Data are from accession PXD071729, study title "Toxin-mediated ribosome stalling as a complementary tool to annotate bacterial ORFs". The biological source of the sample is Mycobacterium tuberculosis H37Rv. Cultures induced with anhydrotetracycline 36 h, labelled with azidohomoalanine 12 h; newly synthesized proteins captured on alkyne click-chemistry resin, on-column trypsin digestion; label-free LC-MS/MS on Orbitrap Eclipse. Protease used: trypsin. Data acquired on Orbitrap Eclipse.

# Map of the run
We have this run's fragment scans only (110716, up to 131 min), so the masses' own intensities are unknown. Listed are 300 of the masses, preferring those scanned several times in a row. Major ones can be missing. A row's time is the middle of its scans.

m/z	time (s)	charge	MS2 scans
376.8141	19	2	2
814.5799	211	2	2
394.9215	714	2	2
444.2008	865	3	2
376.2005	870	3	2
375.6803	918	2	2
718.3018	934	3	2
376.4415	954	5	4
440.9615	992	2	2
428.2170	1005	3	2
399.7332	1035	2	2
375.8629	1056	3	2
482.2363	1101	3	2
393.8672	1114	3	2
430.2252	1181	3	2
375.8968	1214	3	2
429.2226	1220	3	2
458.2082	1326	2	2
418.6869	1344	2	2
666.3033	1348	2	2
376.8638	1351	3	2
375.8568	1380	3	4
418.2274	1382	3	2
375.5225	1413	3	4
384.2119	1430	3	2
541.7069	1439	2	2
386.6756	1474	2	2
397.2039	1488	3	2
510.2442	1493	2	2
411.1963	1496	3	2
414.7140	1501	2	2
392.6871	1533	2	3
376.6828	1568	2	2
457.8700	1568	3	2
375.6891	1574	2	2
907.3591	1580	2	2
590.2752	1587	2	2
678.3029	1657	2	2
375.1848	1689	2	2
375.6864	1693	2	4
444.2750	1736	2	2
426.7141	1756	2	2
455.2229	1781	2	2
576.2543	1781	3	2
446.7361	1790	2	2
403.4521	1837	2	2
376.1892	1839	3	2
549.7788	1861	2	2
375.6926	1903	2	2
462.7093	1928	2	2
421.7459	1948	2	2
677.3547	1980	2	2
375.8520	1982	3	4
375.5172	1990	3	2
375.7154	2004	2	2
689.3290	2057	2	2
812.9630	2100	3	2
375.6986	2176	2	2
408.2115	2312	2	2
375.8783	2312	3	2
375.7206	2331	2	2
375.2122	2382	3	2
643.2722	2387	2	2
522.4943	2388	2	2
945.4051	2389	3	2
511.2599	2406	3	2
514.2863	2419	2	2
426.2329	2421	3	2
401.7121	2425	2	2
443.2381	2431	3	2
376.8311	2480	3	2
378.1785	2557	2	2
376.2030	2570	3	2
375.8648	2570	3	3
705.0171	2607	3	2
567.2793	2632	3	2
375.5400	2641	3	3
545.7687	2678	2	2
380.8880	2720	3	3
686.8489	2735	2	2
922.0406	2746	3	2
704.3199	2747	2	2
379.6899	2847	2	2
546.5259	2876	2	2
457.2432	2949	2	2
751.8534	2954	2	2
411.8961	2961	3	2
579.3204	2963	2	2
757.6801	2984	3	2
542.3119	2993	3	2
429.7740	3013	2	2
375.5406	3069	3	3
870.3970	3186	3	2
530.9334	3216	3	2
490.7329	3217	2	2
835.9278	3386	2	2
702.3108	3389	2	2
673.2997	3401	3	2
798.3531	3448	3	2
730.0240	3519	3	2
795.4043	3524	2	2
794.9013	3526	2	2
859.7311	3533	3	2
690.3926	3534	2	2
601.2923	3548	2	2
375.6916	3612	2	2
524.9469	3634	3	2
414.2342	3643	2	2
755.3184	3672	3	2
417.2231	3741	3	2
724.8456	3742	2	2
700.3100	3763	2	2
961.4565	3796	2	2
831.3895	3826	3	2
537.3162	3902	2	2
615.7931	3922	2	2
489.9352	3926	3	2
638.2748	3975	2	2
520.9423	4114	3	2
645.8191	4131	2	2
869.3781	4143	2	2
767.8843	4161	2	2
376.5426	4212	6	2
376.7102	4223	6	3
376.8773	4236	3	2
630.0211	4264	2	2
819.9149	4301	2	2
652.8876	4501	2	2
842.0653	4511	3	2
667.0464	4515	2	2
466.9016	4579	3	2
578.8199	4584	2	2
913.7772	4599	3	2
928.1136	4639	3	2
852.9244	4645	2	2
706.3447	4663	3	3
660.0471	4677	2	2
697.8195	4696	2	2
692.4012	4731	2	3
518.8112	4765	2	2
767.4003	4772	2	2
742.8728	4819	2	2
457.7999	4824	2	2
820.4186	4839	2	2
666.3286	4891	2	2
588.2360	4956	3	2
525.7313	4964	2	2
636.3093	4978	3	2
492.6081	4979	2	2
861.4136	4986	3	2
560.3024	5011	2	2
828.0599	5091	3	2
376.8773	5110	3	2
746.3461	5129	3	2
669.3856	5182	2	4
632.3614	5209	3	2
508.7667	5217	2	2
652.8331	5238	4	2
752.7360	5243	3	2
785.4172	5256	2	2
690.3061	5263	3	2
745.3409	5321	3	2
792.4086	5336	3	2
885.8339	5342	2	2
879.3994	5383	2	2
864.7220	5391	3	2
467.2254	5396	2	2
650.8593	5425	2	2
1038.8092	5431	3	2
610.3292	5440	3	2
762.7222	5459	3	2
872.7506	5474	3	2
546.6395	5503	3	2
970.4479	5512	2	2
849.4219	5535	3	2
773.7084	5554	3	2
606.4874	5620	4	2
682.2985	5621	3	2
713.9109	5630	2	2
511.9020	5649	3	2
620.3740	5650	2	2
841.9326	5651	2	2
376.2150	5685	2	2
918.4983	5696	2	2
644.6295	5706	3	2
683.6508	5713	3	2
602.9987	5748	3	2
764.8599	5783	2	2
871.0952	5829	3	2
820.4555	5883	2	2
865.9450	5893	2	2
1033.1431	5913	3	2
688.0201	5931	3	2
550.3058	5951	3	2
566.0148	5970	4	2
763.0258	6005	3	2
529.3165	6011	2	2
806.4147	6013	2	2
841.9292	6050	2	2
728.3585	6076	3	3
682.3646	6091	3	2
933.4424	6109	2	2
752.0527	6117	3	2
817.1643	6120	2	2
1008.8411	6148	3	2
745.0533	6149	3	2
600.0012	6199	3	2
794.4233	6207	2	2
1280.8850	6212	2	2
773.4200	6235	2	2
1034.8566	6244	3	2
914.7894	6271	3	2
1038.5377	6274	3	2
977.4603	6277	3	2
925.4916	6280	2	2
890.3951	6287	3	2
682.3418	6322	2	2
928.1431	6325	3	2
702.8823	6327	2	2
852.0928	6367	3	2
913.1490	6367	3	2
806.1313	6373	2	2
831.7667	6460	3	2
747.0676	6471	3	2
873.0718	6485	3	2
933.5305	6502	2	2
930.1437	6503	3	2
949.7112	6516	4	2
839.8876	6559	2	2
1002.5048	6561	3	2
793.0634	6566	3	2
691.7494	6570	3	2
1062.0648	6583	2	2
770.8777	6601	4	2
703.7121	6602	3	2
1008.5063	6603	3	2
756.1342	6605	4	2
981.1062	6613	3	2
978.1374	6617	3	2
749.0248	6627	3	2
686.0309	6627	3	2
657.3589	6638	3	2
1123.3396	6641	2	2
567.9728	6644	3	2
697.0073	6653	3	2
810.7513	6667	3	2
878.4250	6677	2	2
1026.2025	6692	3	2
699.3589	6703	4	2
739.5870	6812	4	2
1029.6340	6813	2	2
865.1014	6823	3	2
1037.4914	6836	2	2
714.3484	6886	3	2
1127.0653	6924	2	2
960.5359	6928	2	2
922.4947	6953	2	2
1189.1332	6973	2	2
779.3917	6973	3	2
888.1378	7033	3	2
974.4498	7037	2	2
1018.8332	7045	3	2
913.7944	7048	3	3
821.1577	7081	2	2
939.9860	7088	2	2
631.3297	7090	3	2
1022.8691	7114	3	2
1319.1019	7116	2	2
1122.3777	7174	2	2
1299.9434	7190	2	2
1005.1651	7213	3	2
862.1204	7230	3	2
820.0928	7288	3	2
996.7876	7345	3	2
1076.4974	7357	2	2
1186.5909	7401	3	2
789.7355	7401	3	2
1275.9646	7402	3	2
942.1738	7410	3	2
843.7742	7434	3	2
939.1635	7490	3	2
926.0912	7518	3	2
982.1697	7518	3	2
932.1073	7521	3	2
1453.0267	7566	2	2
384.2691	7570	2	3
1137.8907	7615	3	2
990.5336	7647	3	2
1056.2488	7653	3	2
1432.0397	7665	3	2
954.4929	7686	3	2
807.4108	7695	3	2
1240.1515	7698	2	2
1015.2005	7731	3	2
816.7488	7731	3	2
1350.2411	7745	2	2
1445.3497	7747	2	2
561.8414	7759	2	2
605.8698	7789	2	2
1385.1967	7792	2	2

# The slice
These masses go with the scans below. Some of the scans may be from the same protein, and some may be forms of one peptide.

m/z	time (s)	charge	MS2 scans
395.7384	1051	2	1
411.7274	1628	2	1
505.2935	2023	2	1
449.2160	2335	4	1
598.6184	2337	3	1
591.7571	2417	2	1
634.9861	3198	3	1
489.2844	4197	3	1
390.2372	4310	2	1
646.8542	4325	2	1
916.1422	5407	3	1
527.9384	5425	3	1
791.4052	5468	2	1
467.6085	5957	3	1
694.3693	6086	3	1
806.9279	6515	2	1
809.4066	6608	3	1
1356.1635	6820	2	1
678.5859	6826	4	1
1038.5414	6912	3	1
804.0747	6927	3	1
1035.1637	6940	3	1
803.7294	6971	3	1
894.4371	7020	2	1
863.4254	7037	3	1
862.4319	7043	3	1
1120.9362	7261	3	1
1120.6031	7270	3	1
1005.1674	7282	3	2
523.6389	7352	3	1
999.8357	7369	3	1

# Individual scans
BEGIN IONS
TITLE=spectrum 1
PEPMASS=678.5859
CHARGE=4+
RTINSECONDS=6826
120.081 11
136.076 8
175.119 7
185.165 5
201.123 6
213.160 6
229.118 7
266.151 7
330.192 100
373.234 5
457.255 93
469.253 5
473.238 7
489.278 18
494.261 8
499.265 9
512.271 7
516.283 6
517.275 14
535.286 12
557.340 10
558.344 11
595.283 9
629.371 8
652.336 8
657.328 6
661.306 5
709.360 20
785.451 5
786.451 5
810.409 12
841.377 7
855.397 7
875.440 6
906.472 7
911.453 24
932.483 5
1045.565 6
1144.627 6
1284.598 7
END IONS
Ion assignments: 175.119 = y1+ +R, 489.278 = y5+, 652.336 = y6+ +Y, 709.360 = y7+ +G, 810.409 = y8+ +T, 911.453 = y9+ +T, 1284.598 = y13+, 229.118 = b2+ +ID, 512.271 = b5+ +PSV, 855.397 = y17-H2O++, 494.261 = b5-H2O+, 201.123 = a2+, 473.238 = int. VPFE, 120.081 = imm. F, 136.076 = imm. Y
Best hit: IDPSVPFEVAC[+57.0215]LVGC[+57.0215]GVTTGYGSAVR
Certainty: 0.90
Other possibilities: nothing close

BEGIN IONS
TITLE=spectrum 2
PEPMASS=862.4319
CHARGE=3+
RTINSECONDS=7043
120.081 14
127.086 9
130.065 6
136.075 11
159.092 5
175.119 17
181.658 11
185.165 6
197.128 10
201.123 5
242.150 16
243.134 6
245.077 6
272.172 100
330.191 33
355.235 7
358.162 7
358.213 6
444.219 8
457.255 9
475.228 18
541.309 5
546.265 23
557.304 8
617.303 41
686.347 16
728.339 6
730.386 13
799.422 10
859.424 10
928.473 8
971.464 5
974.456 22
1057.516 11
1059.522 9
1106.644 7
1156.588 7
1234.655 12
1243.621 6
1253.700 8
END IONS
Ion assignments: 175.119 = y1+ +R, 272.172 = y2+ +P, 444.219 = y4+ +GD, 557.304 = y5+ +I, 686.347 = y6+ +E, 799.422 = y7+ +I, 928.473 = y8+ +E, 1057.516 = y9+ +E, 1243.621 = y11+ +SV, 242.150 = b3+ +GAL, 355.235 = b4+ +I, 541.309 = b5+ +W, 1059.522 = b9+, 1156.588 = b10+ +P, 243.134 = int. EI, 358.162 = int. VEE, 120.081 = imm. F, 159.092 = imm. W
Best hit: GALIWEFNQPWSVEEIEIGDPR
Certainty: 0.99
Other possibilities: nothing close
Probably co-isolated: LVDYDFTAAMEDELDEIAAGNER/3 at m/z 863.06, with 475.228 = y4+, 546.265 = y5+, 617.303 = y6+, 730.386 = y7+, 859.424 = y8+, 974.456 = y9+

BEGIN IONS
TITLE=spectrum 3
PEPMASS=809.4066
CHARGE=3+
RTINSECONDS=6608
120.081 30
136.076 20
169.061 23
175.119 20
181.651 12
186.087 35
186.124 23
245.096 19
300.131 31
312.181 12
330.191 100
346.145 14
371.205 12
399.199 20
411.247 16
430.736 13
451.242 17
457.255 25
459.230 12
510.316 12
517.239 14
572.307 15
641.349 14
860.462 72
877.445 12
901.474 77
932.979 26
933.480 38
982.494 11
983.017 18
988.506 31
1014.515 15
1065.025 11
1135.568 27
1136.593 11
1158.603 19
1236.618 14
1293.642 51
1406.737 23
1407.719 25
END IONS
Ion assignments: 175.119 = y1+ +R, 312.181 = y2+ +H, 411.247 = y3+ +V, 510.316 = y4+ +V, 641.349 = y5+ +M, 901.474 = y7+ +PY, 451.242 = y7++, 988.506 = y8+ +S, 1135.568 = y9+ +F, 1236.618 = y10+ +T, 1293.642 = y11+ +G, 1406.737 = y12+ +L, 932.979 = y16++, 1014.515 = y17++ +Y, 186.087 = b2+ +GQ, 300.131 = b3+ +N, 399.199 = b4+ +V, 169.061 = b2-NH3+, 371.205 = a4+, 245.096 = int. PM[+15.9949], 346.145 = int. PM[+15.9949]T, 459.230 = int. PM[+15.9949]TL, 120.081 = imm. F, 136.076 = imm. Y, 933.480 = y16++ isotope
Best hit: GQNVYPM[+15.9949]TLLGTFSPYMVVHR
Certainty: 0.99
Other possibilities: nothing close

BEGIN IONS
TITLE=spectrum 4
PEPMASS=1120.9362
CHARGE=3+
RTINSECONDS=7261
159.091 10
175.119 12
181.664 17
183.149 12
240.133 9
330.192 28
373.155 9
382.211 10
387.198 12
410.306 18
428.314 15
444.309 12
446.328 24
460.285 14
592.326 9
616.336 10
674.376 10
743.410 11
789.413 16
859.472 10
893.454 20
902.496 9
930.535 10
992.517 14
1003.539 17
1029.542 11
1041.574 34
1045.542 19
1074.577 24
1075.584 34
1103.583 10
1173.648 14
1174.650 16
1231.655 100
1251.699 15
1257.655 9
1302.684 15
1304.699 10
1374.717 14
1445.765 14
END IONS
Ion assignments: 175.119 = y1+ +R, 387.198 = y3+ +PD, 893.454 = y9+, 992.517 = y10+ +V, 1231.655 = y13+ +PAA, 616.336 = y13++, 1445.765 = y15+ +TL, 743.410 = b7+, 1041.574 = b10+ +IGQ, 1251.699 = b12+ +PL, 1045.542 = y11-H2O+, 183.149 = a2+, 240.133 = int. PAA, 159.091 = imm. W
Best hit: LPQGVTFIGQPLWGSIGYTLPAAVGAAVAHPDR at M+1
Certainty: 0.90
Other possibilities: nothing close

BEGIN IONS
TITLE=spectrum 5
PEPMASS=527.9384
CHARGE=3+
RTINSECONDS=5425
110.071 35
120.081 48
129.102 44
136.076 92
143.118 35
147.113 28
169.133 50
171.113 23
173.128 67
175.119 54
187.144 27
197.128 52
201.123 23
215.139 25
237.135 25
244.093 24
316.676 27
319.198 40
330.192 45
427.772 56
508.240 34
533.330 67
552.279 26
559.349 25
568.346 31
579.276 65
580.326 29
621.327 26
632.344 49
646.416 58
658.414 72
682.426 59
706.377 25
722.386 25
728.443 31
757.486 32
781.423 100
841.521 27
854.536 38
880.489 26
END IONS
Ion assignments: 147.113 = y1+ +K, 319.198 = y3+ +TA, 533.330 = y5+ +TI, 646.416 = y6+ +L, 129.102 = y1-H2O+, 201.123 = a2+, 136.076 = imm. Y
Best hit: LDGADVDSYLTITAK
Certainty: 0.90
Other possibilities: nothing close

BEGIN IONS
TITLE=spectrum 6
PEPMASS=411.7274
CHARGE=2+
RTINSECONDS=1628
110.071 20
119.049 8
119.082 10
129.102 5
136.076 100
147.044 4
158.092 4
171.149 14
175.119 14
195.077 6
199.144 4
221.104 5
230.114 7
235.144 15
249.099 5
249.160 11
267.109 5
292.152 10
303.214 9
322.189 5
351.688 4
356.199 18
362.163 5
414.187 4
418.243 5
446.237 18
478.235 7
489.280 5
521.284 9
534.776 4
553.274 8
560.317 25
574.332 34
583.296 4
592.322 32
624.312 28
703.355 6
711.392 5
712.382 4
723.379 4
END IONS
Ion assignments: 175.119 = y1+ +R, 553.274 = y5+, 624.312 = y6+ +A, 723.379 = y7+ +V, 199.144 = b2+ +VV, 158.092 = y1-NH3+, 171.149 = a2+, 136.076 = imm. Y
Best hit: VVAGAYSR
Certainty: 0.85
Other possibilities: VVGGTFSR (confidence 0.10)

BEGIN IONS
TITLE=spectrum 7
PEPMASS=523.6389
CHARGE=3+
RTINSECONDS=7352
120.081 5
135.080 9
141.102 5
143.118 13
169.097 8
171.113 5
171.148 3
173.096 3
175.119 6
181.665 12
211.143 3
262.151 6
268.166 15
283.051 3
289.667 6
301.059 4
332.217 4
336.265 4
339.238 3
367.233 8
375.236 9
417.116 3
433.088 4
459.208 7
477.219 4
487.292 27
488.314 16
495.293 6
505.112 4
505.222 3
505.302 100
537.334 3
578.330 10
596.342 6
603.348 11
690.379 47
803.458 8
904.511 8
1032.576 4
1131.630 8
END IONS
Ion assignments: 175.119 = y1+ +R, 262.151 = y2+ +S, 375.236 = y3+ +L, 488.314 = y4+ +L, 603.348 = y5+ +D, 690.379 = y6+ +S, 803.458 = y7+ +L, 904.511 = y8+ +T, 1032.576 = y9+ +Q, 1131.630 = y10+ +V, 171.113 = b2+ +AV, 268.166 = b3+ +P, 537.334 = b6+ +AVV, 143.118 = a2+, 367.233 = int. VPAV, 495.293 = int. PAVVQ, 596.342 = int. PAVVQT
Best hit: AVPAVVQTLSDLLSR
Certainty: 0.99
Other possibilities: nothing close

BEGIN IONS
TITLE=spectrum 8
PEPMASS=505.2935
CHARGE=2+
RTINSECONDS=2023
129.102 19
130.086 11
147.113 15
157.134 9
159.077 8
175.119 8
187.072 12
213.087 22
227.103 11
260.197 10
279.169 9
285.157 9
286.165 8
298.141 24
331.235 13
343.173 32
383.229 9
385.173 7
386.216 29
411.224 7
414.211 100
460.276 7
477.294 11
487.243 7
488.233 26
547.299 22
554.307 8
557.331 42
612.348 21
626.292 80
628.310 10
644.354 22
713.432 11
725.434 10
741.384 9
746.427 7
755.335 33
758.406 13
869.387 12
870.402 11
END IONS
Ion assignments: 147.113 = y1+ +K, 612.348 = y6+, 725.434 = y7+ +I, 285.157 = b3+ +VGQ, 130.086 = y1-NH3+, 129.102 = a2+
Best hit: VGQIGGITHK
Certainty: 0.90
Other possibilities: nothing close
Probably co-isolated: RGEAPDENSPEAIK/3 at m/z 504.91, with 260.197 = y2+, 331.235 = y3+, 343.173 = b3+, 414.211 = b4+, 460.276 = y4+, 557.331 = y5+, 626.292 = b6+, 755.335 = b7+, 758.406 = y7+

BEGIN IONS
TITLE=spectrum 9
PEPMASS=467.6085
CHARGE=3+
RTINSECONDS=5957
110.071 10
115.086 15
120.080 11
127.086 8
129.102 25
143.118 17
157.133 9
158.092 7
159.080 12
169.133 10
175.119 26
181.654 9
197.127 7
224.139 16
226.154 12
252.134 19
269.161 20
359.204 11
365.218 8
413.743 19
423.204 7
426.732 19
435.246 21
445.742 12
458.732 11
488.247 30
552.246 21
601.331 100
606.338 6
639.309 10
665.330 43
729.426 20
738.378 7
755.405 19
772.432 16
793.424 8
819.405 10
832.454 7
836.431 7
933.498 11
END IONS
Ion assignments: 175.119 = y1+ +R, 832.454 = y7+, 933.498 = y8+ +T, 158.092 = y1-NH3+, 458.732 = y8-NH3++, 224.139 = b3-H2O+, 143.118 = a2+
Best hit: GLALLTDTVDKVR
Certainty: 0.90
Other possibilities: nothing close

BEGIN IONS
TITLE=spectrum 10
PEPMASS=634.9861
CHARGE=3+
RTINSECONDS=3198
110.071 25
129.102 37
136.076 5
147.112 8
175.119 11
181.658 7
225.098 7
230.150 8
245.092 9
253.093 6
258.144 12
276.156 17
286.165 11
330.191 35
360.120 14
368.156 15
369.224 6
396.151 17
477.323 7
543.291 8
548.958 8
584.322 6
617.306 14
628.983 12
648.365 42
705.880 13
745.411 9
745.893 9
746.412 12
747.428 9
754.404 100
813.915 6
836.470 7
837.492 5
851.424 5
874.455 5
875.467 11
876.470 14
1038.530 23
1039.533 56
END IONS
Ion assignments: 175.119 = y1+ +R, 369.224 = y3+ +PP, 648.365 = y13++, 705.880 = y14++ +D, 754.404 = y15++ +P, 548.958 = y16+++ +H, 396.151 = b3+ +[+42.0106]-TDH, 836.470 = y8-NH3+, 745.893 = y15-NH3++, 813.915 = y16-H2O++, 368.156 = a3+, 628.983 = prec-H2O+++, 225.098 = int. DH-CO, 253.093 = int. DH, 110.071 = imm. H
Best hit: [+42.0106]-TDHPDTGNGIGLTGRPPR
Certainty: 0.90
Other possibilities: nothing close

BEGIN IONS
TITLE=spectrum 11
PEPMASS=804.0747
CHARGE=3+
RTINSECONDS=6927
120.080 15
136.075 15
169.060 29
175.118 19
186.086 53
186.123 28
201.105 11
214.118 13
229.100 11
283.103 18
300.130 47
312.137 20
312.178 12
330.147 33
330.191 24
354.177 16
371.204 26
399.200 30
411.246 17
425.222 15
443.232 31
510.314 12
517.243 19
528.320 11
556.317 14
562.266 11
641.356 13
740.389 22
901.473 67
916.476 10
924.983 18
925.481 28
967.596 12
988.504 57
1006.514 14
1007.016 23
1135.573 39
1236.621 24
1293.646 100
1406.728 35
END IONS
Against scan 3, the neutral mass is about 16.00 Da lighter. Shared peaks include scan 3's y4+, y5+, y7+, y8+, y9+, y10+, y11+ and y12+. Moved by the same mass, divided by the ion's charge: scan 3's y16++ to 924.983, y17++ to 1006.514.
Ion assignments: 175.118 = y1+ +R, 312.178 = y2+ +H, 411.246 = y3+ +V, 510.314 = y4+ +V, 641.356 = y5+ +M, 901.473 = y7+ +PY, 988.504 = y8+ +S, 1135.573 = y9+ +F, 1236.621 = y10+ +T, 1293.646 = y11+ +G, 1406.728 = y12+ +L, 924.983 = y16++, 1006.514 = y17++ +Y, 186.086 = b2+ +GQ, 300.130 = b3+ +N, 399.200 = b4+ +V, 562.266 = b5+ +Y, 916.476 = y16-NH3++, 169.060 = b2-NH3+, 283.103 = b3-NH3+, 371.204 = a4+, 186.123 = int. NV-CO, 201.105 = int. PM-CO, 214.118 = int. NV, 229.100 = int. PM, 312.137 = int. PMT-H2O, 330.147 = int. PMT, 443.232 = int. PMTL, 556.317 = int. PMTLL, 120.080 = imm. F, 136.075 = imm. Y, 925.481 = y16++ isotope, 1007.016 = y17++ isotope
Best hit: GQNVYPMTLLGTFSPYMVVHR
Certainty: 0.99
Other possibilities: nothing close

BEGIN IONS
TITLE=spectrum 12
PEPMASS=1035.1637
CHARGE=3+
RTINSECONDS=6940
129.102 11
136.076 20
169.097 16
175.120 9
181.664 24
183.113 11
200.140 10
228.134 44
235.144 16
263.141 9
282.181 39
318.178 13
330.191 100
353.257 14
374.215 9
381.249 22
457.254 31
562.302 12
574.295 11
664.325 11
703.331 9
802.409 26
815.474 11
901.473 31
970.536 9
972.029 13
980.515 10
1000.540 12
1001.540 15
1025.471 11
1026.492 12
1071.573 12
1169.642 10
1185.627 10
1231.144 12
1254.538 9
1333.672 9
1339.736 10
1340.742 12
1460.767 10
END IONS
Ion assignments: 318.178 = y3+ +NGK, 562.302 = y5+ +ML, 1025.471 = y9+, 1254.538 = y11+ +ND, 228.134 = b2+ +LN, 129.102 = y1-H2O+, 200.140 = a2+, 136.076 = imm. Y
Best hit: LNLDDMVTTAYKLEQINDGYQDMLNGK at M+1
Certainty: 0.60
Other possibilities: something unlisted (confidence 0.40)

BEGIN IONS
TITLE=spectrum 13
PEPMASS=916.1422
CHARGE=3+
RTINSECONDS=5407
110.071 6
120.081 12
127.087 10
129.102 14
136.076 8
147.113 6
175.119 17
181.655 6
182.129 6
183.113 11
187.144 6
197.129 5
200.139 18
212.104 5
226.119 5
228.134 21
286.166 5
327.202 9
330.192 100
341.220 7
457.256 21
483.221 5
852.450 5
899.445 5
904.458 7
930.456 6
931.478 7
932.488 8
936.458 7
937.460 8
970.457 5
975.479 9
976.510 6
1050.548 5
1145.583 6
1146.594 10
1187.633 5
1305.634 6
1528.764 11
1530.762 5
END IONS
Ion assignments: 175.119 = y1+ +R, 936.458 = y8+, 1528.764 = y14+, 228.134 = b2+ +QV, 327.202 = b3+ +V, 200.139 = a2+, 341.220 = int. VQI, 110.071 = imm. H, 136.076 = imm. Y, 937.460 = y8+ isotope
Best hit: QVVQIVGTQTYPTSGHLNMTTVSQR at M+1
Certainty: 0.60
Other possibilities: something unlisted (confidence 0.40)

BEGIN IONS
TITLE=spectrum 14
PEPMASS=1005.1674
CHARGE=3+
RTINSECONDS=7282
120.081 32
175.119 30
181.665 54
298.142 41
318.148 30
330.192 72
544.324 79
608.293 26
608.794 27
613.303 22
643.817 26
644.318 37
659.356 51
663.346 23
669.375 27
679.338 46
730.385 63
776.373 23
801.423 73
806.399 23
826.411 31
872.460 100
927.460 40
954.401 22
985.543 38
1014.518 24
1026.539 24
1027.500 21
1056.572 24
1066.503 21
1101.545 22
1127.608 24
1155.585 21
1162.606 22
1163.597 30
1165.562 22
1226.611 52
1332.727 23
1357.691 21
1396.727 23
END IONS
Ion assignments: 663.346 = y6+, 826.411 = y7+ +Y, 927.460 = y8+ +T, 1026.539 = y9+ +V, 1155.585 = y10+ +E, 1226.611 = y11+ +A, 1396.727 = y13+ +GI, 613.303 = b6+, 776.373 = b7+ +Y, 1101.545 = b10+ +PDI, 608.293 = b11++ +N, 643.817 = b12++ +A, 679.338 = b13++ +A, 1162.606 = y11-CH4SO+, 1332.727 = y13-CH4SO+, 318.148 = int. LM[+15.9949]G, 120.081 = imm. F, 608.794 = b11++ isotope, 644.318 = b12++ isotope
Best hit: FGATHVYPDINAALM[+15.9949]GIAEVTYGLM[+15.9949]AQK
Certainty: 0.90
Other possibilities: nothing close

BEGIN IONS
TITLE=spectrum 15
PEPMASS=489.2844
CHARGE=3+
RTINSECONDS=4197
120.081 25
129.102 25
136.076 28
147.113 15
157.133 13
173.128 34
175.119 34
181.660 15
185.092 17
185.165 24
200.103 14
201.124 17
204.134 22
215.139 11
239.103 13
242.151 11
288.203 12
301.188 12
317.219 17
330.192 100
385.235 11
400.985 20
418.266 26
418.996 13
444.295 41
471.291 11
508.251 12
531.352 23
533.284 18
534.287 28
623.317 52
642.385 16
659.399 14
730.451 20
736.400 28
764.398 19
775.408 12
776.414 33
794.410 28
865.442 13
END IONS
Ion assignments: 147.113 = y1+ +K, 204.134 = y2+ +G, 317.219 = y3+ +L, 418.266 = y4+ +T, 531.352 = y5+ +I, 730.451 = y7+ +AQ, 623.317 = b6+, 736.400 = b7+ +I, 129.102 = y1-H2O+, 201.124 = y4-NH3++, 642.385 = y6-NH3+, 242.151 = int. GIA
Best hit: KNEPPGIAQITLGK
Certainty: 0.99
Other possibilities: nothing close

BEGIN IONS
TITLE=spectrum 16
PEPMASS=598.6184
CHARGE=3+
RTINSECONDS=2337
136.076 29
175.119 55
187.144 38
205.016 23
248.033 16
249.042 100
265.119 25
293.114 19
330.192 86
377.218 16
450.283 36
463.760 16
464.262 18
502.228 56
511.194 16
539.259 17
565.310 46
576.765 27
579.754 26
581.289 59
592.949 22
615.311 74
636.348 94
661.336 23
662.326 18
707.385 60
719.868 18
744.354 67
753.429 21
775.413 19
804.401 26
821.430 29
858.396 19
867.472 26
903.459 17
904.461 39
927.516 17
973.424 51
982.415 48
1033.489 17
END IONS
Ion assignments: 175.119 = y1+ +R, 450.283 = y3+ +FK, 565.310 = y4+ +D, 636.348 = y5+ +A, 707.385 = y6+ +A, 821.430 = y7+ +N, 502.228 = b4+, 615.311 = b5+ +I, 744.354 = b6+ +E, 858.396 = b7+ +N, 973.424 = b8+ +D, 579.754 = b10++ +NA, 804.401 = y7-NH3+, 592.949 = prec-NH3+++
Best hit: SREEIENDNAADFKR
Certainty: 0.99
Other possibilities: nothing close

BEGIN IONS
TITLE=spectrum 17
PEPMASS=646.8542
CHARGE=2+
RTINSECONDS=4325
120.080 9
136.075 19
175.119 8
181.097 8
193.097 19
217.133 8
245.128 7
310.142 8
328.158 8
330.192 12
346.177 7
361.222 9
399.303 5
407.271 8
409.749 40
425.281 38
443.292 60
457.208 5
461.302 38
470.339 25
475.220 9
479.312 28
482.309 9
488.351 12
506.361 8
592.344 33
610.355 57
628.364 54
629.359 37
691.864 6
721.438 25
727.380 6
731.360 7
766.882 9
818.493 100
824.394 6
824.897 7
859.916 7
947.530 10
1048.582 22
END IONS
Ion assignments: 175.119 = y1+ +R, 482.309 = y4+ +PLP, 721.438 = y7+ +PAA, 361.222 = y7++, 818.493 = y8+ +P, 409.749 = y8++, 947.530 = y9+ +E, 1048.582 = y10+ +T, 245.128 = b2+ +FP, 346.177 = b3+ +T, 475.220 = b4+ +E, 457.208 = b4-H2O+, 217.133 = a2+, 120.080 = imm. F
Best hit: FPTEPPAAPLPR
Certainty: 0.99
Other possibilities: nothing close

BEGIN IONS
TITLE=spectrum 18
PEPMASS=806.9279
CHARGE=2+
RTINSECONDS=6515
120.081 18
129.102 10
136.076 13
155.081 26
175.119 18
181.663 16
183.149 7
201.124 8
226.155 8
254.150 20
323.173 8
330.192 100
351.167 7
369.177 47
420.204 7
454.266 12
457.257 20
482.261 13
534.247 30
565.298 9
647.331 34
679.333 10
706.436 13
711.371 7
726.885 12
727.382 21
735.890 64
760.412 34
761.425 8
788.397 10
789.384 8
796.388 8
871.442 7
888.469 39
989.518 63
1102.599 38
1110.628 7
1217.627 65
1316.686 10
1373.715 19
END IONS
Ion assignments: no assignments
Best hit: unknown

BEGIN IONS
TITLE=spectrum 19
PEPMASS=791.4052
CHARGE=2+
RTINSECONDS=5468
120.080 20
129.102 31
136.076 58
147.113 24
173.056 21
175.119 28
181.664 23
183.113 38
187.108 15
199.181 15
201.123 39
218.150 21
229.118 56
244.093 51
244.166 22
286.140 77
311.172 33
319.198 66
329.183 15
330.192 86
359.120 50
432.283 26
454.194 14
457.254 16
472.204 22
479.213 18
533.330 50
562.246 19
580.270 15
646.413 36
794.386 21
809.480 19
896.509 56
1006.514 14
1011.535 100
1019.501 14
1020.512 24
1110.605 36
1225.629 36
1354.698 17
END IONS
Same neutral mass as scan 5, in a different charge state. The peaks in common include that scan's y1+, y3+, y5+ and y6+.
Ion assignments: 147.113 = y1+ +K, 218.150 = y2+ +A, 319.198 = y3+ +T, 432.283 = y4+ +I, 533.330 = y5+ +T, 646.413 = y6+ +L, 809.480 = y7+ +Y, 896.509 = y8+ +S, 1011.535 = y9+ +D, 1110.605 = y10+ +V, 1225.629 = y11+ +D, 229.118 = b2+ +LD, 286.140 = b3+ +G, 472.204 = b5+ +AD, 129.102 = y1-H2O+, 454.194 = b5-H2O+, 201.123 = a2+, 173.056 = int. DG, 244.093 = int. DGA, 359.120 = int. DGAD, 479.213 = int. DSYL, 136.076 = imm. Y
Best hit: LDGADVDSYLTITAK
Certainty: 0.99
Other possibilities: nothing close

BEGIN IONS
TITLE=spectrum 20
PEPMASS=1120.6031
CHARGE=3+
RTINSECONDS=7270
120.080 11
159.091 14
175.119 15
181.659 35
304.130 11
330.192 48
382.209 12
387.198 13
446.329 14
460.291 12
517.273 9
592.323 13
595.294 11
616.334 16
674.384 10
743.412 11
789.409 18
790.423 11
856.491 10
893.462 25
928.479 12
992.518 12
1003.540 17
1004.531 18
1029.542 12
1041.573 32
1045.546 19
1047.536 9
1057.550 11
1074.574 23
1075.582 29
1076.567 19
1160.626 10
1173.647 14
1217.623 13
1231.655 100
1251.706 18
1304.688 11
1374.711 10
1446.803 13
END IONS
Ion assignments: 175.119 = y1+ +R, 387.198 = y3+ +PD, 595.294 = y5+ +AH, 893.462 = y9+, 992.518 = y10+ +V, 1231.655 = y13+ +PAA, 616.334 = y13++, 743.412 = b7+, 856.491 = b8+ +I, 1041.573 = b10+ +GQ, 1251.706 = b12+ +PL, 1045.546 = y11-H2O+, 382.209 = int. PQGV, 120.080 = imm. F, 159.091 = imm. W
Best hit: LPQGVTFIGQPLWGSIGYTLPAAVGAAVAHPDR
Certainty: 0.90
Other possibilities: nothing close

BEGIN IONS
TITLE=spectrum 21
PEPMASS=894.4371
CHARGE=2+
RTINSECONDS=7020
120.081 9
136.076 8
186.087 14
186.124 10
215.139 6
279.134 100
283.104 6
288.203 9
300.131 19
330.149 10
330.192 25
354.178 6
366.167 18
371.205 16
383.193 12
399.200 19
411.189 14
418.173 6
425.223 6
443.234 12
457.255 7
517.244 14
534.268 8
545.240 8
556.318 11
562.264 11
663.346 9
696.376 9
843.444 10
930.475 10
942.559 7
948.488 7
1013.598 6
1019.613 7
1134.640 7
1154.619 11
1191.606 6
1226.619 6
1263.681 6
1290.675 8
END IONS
Relative to scan 11, the neutral mass is about 622.34 Da lighter. Recurring here: scan 11's b2+, b3+, b4+ and b5+. Moved by the same mass: that scan's y7+ to 279.134 (y2+ here), y8+ to 366.167 (y3+ here).
Ion assignments: 279.134 = y2+ +PY, 366.167 = y3+ +S, 1226.619 = y11+, 186.087 = b2+ +GQ, 300.131 = b3+ +N, 399.200 = b4+ +V, 562.264 = b5+ +Y, 283.104 = b3-NH3+, 545.240 = b5-NH3+, 371.205 = a4+, 534.268 = a5+, 215.139 = int. TL, 330.149 = int. PMT, 443.234 = int. PMTL, 556.318 = int. PMTLL, 120.081 = imm. F, 136.076 = imm. Y
Best hit: GQNVYPMTLLGTFSPY
Certainty: 0.90
Other possibilities: nothing close

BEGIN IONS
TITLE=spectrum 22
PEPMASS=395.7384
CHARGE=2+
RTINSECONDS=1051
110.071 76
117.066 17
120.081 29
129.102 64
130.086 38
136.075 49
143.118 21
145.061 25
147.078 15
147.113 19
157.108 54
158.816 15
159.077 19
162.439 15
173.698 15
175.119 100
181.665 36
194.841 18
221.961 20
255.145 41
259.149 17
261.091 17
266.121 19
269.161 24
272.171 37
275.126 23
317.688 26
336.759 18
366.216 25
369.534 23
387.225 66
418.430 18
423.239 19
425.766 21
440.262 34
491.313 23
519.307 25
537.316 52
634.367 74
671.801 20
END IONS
Ion assignments: 175.119 = y1+ +R, 272.171 = y2+ +P, 440.262 = y4+ +PA, 537.316 = y5+ +P, 269.161 = y5++, 634.367 = y6+ +P, 317.688 = y6++, 519.307 = b5+, 157.108 = y1-H2O+, 255.145 = y2-NH3+, 423.239 = y4-NH3+, 491.313 = a5+, 387.225 = prec-NH3++
Best hit: RPPPAPR
Certainty: 0.98
Other possibilities: nothing close

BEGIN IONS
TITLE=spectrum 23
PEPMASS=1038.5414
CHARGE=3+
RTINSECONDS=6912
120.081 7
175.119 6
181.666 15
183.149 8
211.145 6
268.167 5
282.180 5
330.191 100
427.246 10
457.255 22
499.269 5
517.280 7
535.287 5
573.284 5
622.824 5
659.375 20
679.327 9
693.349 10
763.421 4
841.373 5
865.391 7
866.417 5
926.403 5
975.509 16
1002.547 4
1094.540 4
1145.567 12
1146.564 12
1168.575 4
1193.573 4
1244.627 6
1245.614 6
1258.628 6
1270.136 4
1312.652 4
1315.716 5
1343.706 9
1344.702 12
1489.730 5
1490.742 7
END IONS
Ion assignments: 175.119 = y1+ +R, 693.349 = y5+, 865.391 = y7+ +GD, 1489.730 = y13+, 1145.567 = b11+, 573.284 = b11++, 1244.627 = b12+ +V, 622.824 = b12++, 1343.706 = b13+ +V, 1002.547 = b20-NH3++, 120.081 = imm. F, 1146.564 = b11+ isotope, 1344.702 = b13+ isotope, 1490.742 = y13+ isotope
Best hit: LTFRPADSAADVVPIAPISVEVGDGWFQR
Certainty: 0.90
Other possibilities: nothing close

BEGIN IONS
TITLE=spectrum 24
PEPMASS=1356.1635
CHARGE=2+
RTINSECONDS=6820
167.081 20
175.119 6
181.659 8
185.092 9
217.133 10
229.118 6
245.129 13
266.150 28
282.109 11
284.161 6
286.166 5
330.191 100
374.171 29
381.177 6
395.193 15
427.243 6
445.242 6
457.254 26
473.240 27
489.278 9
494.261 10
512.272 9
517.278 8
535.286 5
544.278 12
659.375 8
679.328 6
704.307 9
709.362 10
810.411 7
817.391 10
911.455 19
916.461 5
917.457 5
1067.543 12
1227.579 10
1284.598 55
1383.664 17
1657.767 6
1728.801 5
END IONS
The same neutral mass as scan 1, at another charge and at about the same time. The peaks in common include that scan's b2+, b5+, y1+, y5+, y7+, y8+, y9+ and y13+.
Ion assignments: 175.119 = y1+ +R, 489.278 = y5+, 709.362 = y7+ +GY, 810.411 = y8+ +T, 911.455 = y9+ +T, 1067.543 = y11+ +GV, 1227.579 = y12+ +C[+57.0215], 1284.598 = y13+ +G, 1383.664 = y14+ +V, 229.118 = b2+ +ID, 512.272 = b5+ +PSV, 395.193 = b4-H2O+, 494.261 = b5-H2O+, 266.150 = int. PSV-H2O, 284.161 = int. PSV, 374.171 = int. PFE, 473.240 = int. VPFE, 544.278 = int. PFEVA, 704.307 = int. PFEVAC[+57.0215]
Best hit: IDPSVPFEVAC[+57.0215]LVGC[+57.0215]GVTTGYGSAVR
Certainty: 0.90
Other possibilities: nothing close

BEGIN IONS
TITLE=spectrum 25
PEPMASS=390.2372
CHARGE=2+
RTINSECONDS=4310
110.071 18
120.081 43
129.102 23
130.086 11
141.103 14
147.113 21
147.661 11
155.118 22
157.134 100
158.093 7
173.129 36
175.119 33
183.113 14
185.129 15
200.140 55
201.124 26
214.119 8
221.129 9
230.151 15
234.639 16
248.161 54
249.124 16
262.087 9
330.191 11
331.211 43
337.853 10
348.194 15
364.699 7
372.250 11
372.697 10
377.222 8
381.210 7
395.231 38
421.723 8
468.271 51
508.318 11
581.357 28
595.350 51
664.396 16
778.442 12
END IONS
Ion assignments: 147.113 = y1+ +K, 248.161 = y2+ +T, 395.231 = y3+ +F, 508.318 = y4+ +L, 595.350 = y5+ +S, 185.129 = b2+ +AL, 129.102 = y1-H2O+, 130.086 = y1-NH3+, 230.151 = y2-H2O+, 377.222 = y3-H2O+, 157.134 = a2+, 173.129 = int. LS-CO, 183.113 = int. LS-H2O, 201.124 = int. LS, 221.129 = int. FT-CO, 249.124 = int. FT, 348.194 = int. SLF, 120.081 = imm. F
Best hit: ALSLFTK
Certainty: 0.99
Other possibilities: nothing close

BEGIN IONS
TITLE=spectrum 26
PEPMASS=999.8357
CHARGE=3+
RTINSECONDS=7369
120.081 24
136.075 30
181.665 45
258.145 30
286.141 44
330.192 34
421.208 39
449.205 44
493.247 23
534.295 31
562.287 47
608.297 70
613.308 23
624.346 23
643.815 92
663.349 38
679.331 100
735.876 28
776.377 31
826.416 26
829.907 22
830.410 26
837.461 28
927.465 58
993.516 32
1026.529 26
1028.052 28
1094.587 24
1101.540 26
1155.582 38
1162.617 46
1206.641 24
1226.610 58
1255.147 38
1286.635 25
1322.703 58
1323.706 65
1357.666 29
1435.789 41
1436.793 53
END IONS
Compared with scan 14, this peptide measures about 16.00 Da lighter. Recurring here: scan 14's b12++, b13++, y6+, y7+, y8+, y9+, y10+ and y11+.
Ion assignments: 493.247 = y4+, 663.349 = y6+ +GL, 826.416 = y7+ +Y, 927.465 = y8+ +T, 1026.529 = y9+ +V, 1155.582 = y10+ +E, 1226.610 = y11+ +A, 613.308 = b6+, 776.377 = b7+ +Y, 1101.540 = b10+ +PDI, 608.297 = b11++ +N, 1286.635 = b12+ +A, 643.815 = b12++, 1357.666 = b13+ +A, 679.331 = b13++, 735.876 = b14++ +L, 829.907 = b16++ +MG, 258.145 = y2-NH3+, 1162.617 = y11-CH4SO+, 421.208 = int. VTYG, 120.081 = imm. F, 136.075 = imm. Y, 830.410 = b16++ isotope
Best hit: FGATHVYPDINAALMGIAEVTYGLM[+15.9949]AQK
Certainty: 0.99
Other possibilities: nothing close

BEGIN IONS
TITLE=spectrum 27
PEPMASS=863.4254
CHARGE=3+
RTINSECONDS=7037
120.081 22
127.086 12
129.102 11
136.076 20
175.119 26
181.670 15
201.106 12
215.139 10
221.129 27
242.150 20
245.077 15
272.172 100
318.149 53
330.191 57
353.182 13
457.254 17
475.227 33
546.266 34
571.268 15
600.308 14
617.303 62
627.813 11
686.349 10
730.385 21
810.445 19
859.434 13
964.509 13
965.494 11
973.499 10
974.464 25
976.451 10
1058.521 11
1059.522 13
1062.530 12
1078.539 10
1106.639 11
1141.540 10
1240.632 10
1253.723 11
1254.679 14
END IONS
Ion assignments: 175.119 = y1+ +R, 272.172 = y2+ +P, 686.349 = y6+, 242.150 = b3+ +GAL, 120.081 = imm. F
Best hit: GALIWEFN[+0.9840]QPWSVEEIEIGDPR at M+2
Certainty: 0.30
Other possibilities: GALIWEFNQPWSVEEIEIGDPR at M+3 (confidence 0.10); GALIWEFNQ[+0.9840]PWSVEEIEIGDPR at M+2 (confidence 0.05); something unlisted (confidence 0.55)

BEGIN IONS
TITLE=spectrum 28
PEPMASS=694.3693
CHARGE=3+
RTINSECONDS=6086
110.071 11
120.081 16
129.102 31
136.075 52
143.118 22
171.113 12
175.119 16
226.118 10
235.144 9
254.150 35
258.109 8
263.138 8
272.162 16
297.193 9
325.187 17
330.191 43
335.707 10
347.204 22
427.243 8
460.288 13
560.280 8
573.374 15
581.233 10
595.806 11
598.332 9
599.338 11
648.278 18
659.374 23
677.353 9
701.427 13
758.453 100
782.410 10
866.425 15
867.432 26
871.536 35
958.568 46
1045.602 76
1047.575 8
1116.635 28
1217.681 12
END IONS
Ion assignments: 175.119 = y1+ +R, 427.243 = b4+
Best hit: AAQRAAEEAGIKQRPPTMR
Certainty: 0.30
Other possibilities: something unlisted (confidence 0.70)

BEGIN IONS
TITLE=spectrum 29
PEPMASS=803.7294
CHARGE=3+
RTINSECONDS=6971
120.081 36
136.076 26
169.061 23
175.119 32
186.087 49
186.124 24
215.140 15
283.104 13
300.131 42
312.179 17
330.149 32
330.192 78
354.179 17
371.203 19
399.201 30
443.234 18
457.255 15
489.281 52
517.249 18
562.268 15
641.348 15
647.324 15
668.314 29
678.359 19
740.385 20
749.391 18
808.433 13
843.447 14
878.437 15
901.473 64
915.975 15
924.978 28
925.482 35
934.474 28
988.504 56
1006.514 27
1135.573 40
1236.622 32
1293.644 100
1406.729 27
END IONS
Ion assignments: no assignments
Best hit: unassigned

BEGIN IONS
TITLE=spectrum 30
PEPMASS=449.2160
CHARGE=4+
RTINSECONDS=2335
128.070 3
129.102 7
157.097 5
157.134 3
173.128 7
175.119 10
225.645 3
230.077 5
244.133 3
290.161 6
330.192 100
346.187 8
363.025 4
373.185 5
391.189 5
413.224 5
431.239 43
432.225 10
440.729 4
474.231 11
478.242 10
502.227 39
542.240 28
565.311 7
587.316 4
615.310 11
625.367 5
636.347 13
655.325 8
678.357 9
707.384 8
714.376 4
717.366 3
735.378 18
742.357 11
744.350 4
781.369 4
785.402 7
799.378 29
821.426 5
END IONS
The same neutral mass as scan 16, at another charge and at about the same time. The peaks in common include that scan's b4+, b5+, b6+, y1+, y4+, y5+, y6+ and y7+.
Ion assignments: 175.119 = y1+ +R, 225.645 = y3++ +FK, 565.311 = y4+ +D, 636.347 = y5+ +A, 707.384 = y6+ +A, 821.426 = y7+ +N, 373.185 = b3+ +SRE, 502.227 = b4+ +E, 615.310 = b5+ +I, 744.350 = b6+ +E, 474.231 = a4+, 587.316 = a5+
Best hit: SREEIENDNAADFKR
Certainty: 0.99
Other possibilities: nothing close
Probably co-isolated: VGSIGM[+15.9949]YR/2 at m/z 449.73, with 157.097 = b2+, 542.240 = y4+, 655.325 = y5+, 742.357 = y6+, 799.378 = y7+

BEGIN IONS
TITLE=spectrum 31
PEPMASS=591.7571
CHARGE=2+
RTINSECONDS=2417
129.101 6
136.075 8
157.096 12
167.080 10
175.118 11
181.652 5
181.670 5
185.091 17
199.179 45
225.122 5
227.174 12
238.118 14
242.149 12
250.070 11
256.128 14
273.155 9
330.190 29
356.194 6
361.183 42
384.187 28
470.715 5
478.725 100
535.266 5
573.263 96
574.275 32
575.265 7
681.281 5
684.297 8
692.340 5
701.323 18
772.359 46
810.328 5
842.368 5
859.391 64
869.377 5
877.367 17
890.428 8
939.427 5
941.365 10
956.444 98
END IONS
Ion assignments: 175.118 = y1+ +R, 681.281 = y6+, 810.328 = y7+ +E, 941.365 = y8+ +M, 242.149 = b2+ +IQ, 573.263 = b5+ +MEA, 701.323 = b7+ +AG, 877.367 = y8-CH4SO+, 225.122 = b2-NH3+, 684.297 = b7-NH3+
Best hit: IQMEAAGM[+15.9949]C[+57.0215]R
Certainty: 0.98
Other possibilities: nothing close
Probably co-isolated: ILPSAQPDGER/2 at m/z 591.81, with 227.174 = b2+, 361.183 = y3+, 772.359 = y7+, 859.391 = y8+, 956.444 = y9+

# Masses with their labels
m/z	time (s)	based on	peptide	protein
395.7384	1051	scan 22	RPPPAPR	lprQ
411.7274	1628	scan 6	VVAGAYSR	lprQ
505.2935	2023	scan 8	VGQIGGITHK	endopeptidase La (O53340)
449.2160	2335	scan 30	SREEIENDNAADFKR	endopeptidase La (O53340)
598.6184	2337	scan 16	SREEIENDNAADFKR	endopeptidase La (O53340)
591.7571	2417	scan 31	IQMEAAGM[+15.9949]C[+57.0215]R	adhB
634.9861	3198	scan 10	[+42.0106]-TDHPDTGNGIGLTGRPPR	Rv1708
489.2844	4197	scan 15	KNEPPGIAQITLGK	endopeptidase La (O53340)
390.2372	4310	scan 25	ALSLFTK	kdc
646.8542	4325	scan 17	FPTEPPAAPLPR	kdc
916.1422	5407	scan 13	QVVQIVGTQTYPTSGHLNMTTVSQR at M+1 (uncertain)	endopeptidase La (O53340), if the peptide is right
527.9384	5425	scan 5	LDGADVDSYLTITAK	adhB
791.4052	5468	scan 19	LDGADVDSYLTITAK	adhB
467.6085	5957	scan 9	GLALLTDTVDKVR	Rv1708
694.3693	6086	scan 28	AAQRAAEEAGIKQRPPTMR (only a guess)	-
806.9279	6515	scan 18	unassigned	-
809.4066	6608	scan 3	GQNVYPM[+15.9949]TLLGTFSPYMVVHR	adhB
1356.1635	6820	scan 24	IDPSVPFEVAC[+57.0215]LVGC[+57.0215]GVTTGYGSAVR	adhB
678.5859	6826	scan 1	IDPSVPFEVAC[+57.0215]LVGC[+57.0215]GVTTGYGSAVR	adhB
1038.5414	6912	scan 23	LTFRPADSAADVVPIAPISVEVGDGWFQR	lprQ
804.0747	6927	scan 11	GQNVYPMTLLGTFSPYMVVHR	adhB
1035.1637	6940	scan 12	LNLDDMVTTAYKLEQINDGYQDMLNGK at M+1 (uncertain)	adhB, if the peptide is right
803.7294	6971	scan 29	unassigned	-
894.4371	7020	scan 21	GQNVYPMTLLGTFSPY	adhB
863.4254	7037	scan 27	GALIWEFN[+0.9840]QPWSVEEIEIGDPR at M+2 (only a guess)	adhB, if the peptide is right
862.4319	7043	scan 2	GALIWEFNQPWSVEEIEIGDPR	adhB
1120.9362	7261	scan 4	LPQGVTFIGQPLWGSIGYTLPAAVGAAVAHPDR at M+1	kdc
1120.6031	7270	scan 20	LPQGVTFIGQPLWGSIGYTLPAAVGAAVAHPDR	kdc
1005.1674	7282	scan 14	FGATHVYPDINAALM[+15.9949]GIAEVTYGLM[+15.9949]AQK	adhB
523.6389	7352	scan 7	AVPAVVQTLSDLLSR	Conserved protein (I6X827)
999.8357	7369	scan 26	FGATHVYPDINAALMGIAEVTYGLM[+15.9949]AQK	adhB

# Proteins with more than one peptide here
- Scans 1, 2, 3, 5, 11, 14, 19, 21, 24, 26 and 31: 7 peptides of Alcohol dehydrogenase B (adhB, P9WQC7). These scans cover residues 5-26, 32-41, 129-149, 155-180, 230-257 and 265-279 of its 375 residues. Scans 12 and 27 may belong here too.
- Scans 4, 17, 20 and 25: 3 peptides of Alpha-keto-acid decarboxylase (kdc, P9WG37). These scans cover residues 183-194, 203-209 and 406-438 of its 560 residues.
- Scans 6, 22 and 23: 3 peptides of L,D-transpeptidase 5 (lprQ, P9WKV3). These scans cover residues 60-95 and 105-112 of its 451 residues.
- Scans 8, 15, 16 and 30: 3 peptides of endopeptidase La (Rv3194c, O53340). These scans cover residues 103-117, 191-204 and 274-283 of its 340 residues. Scan 13 may belong here too.
- Scans 9 and 10: 2 peptides of Uncharacterized protein Rv1708 (Rv1708, P9WLT1). These scans cover residues 33-50 and 220-232 of its 318 residues.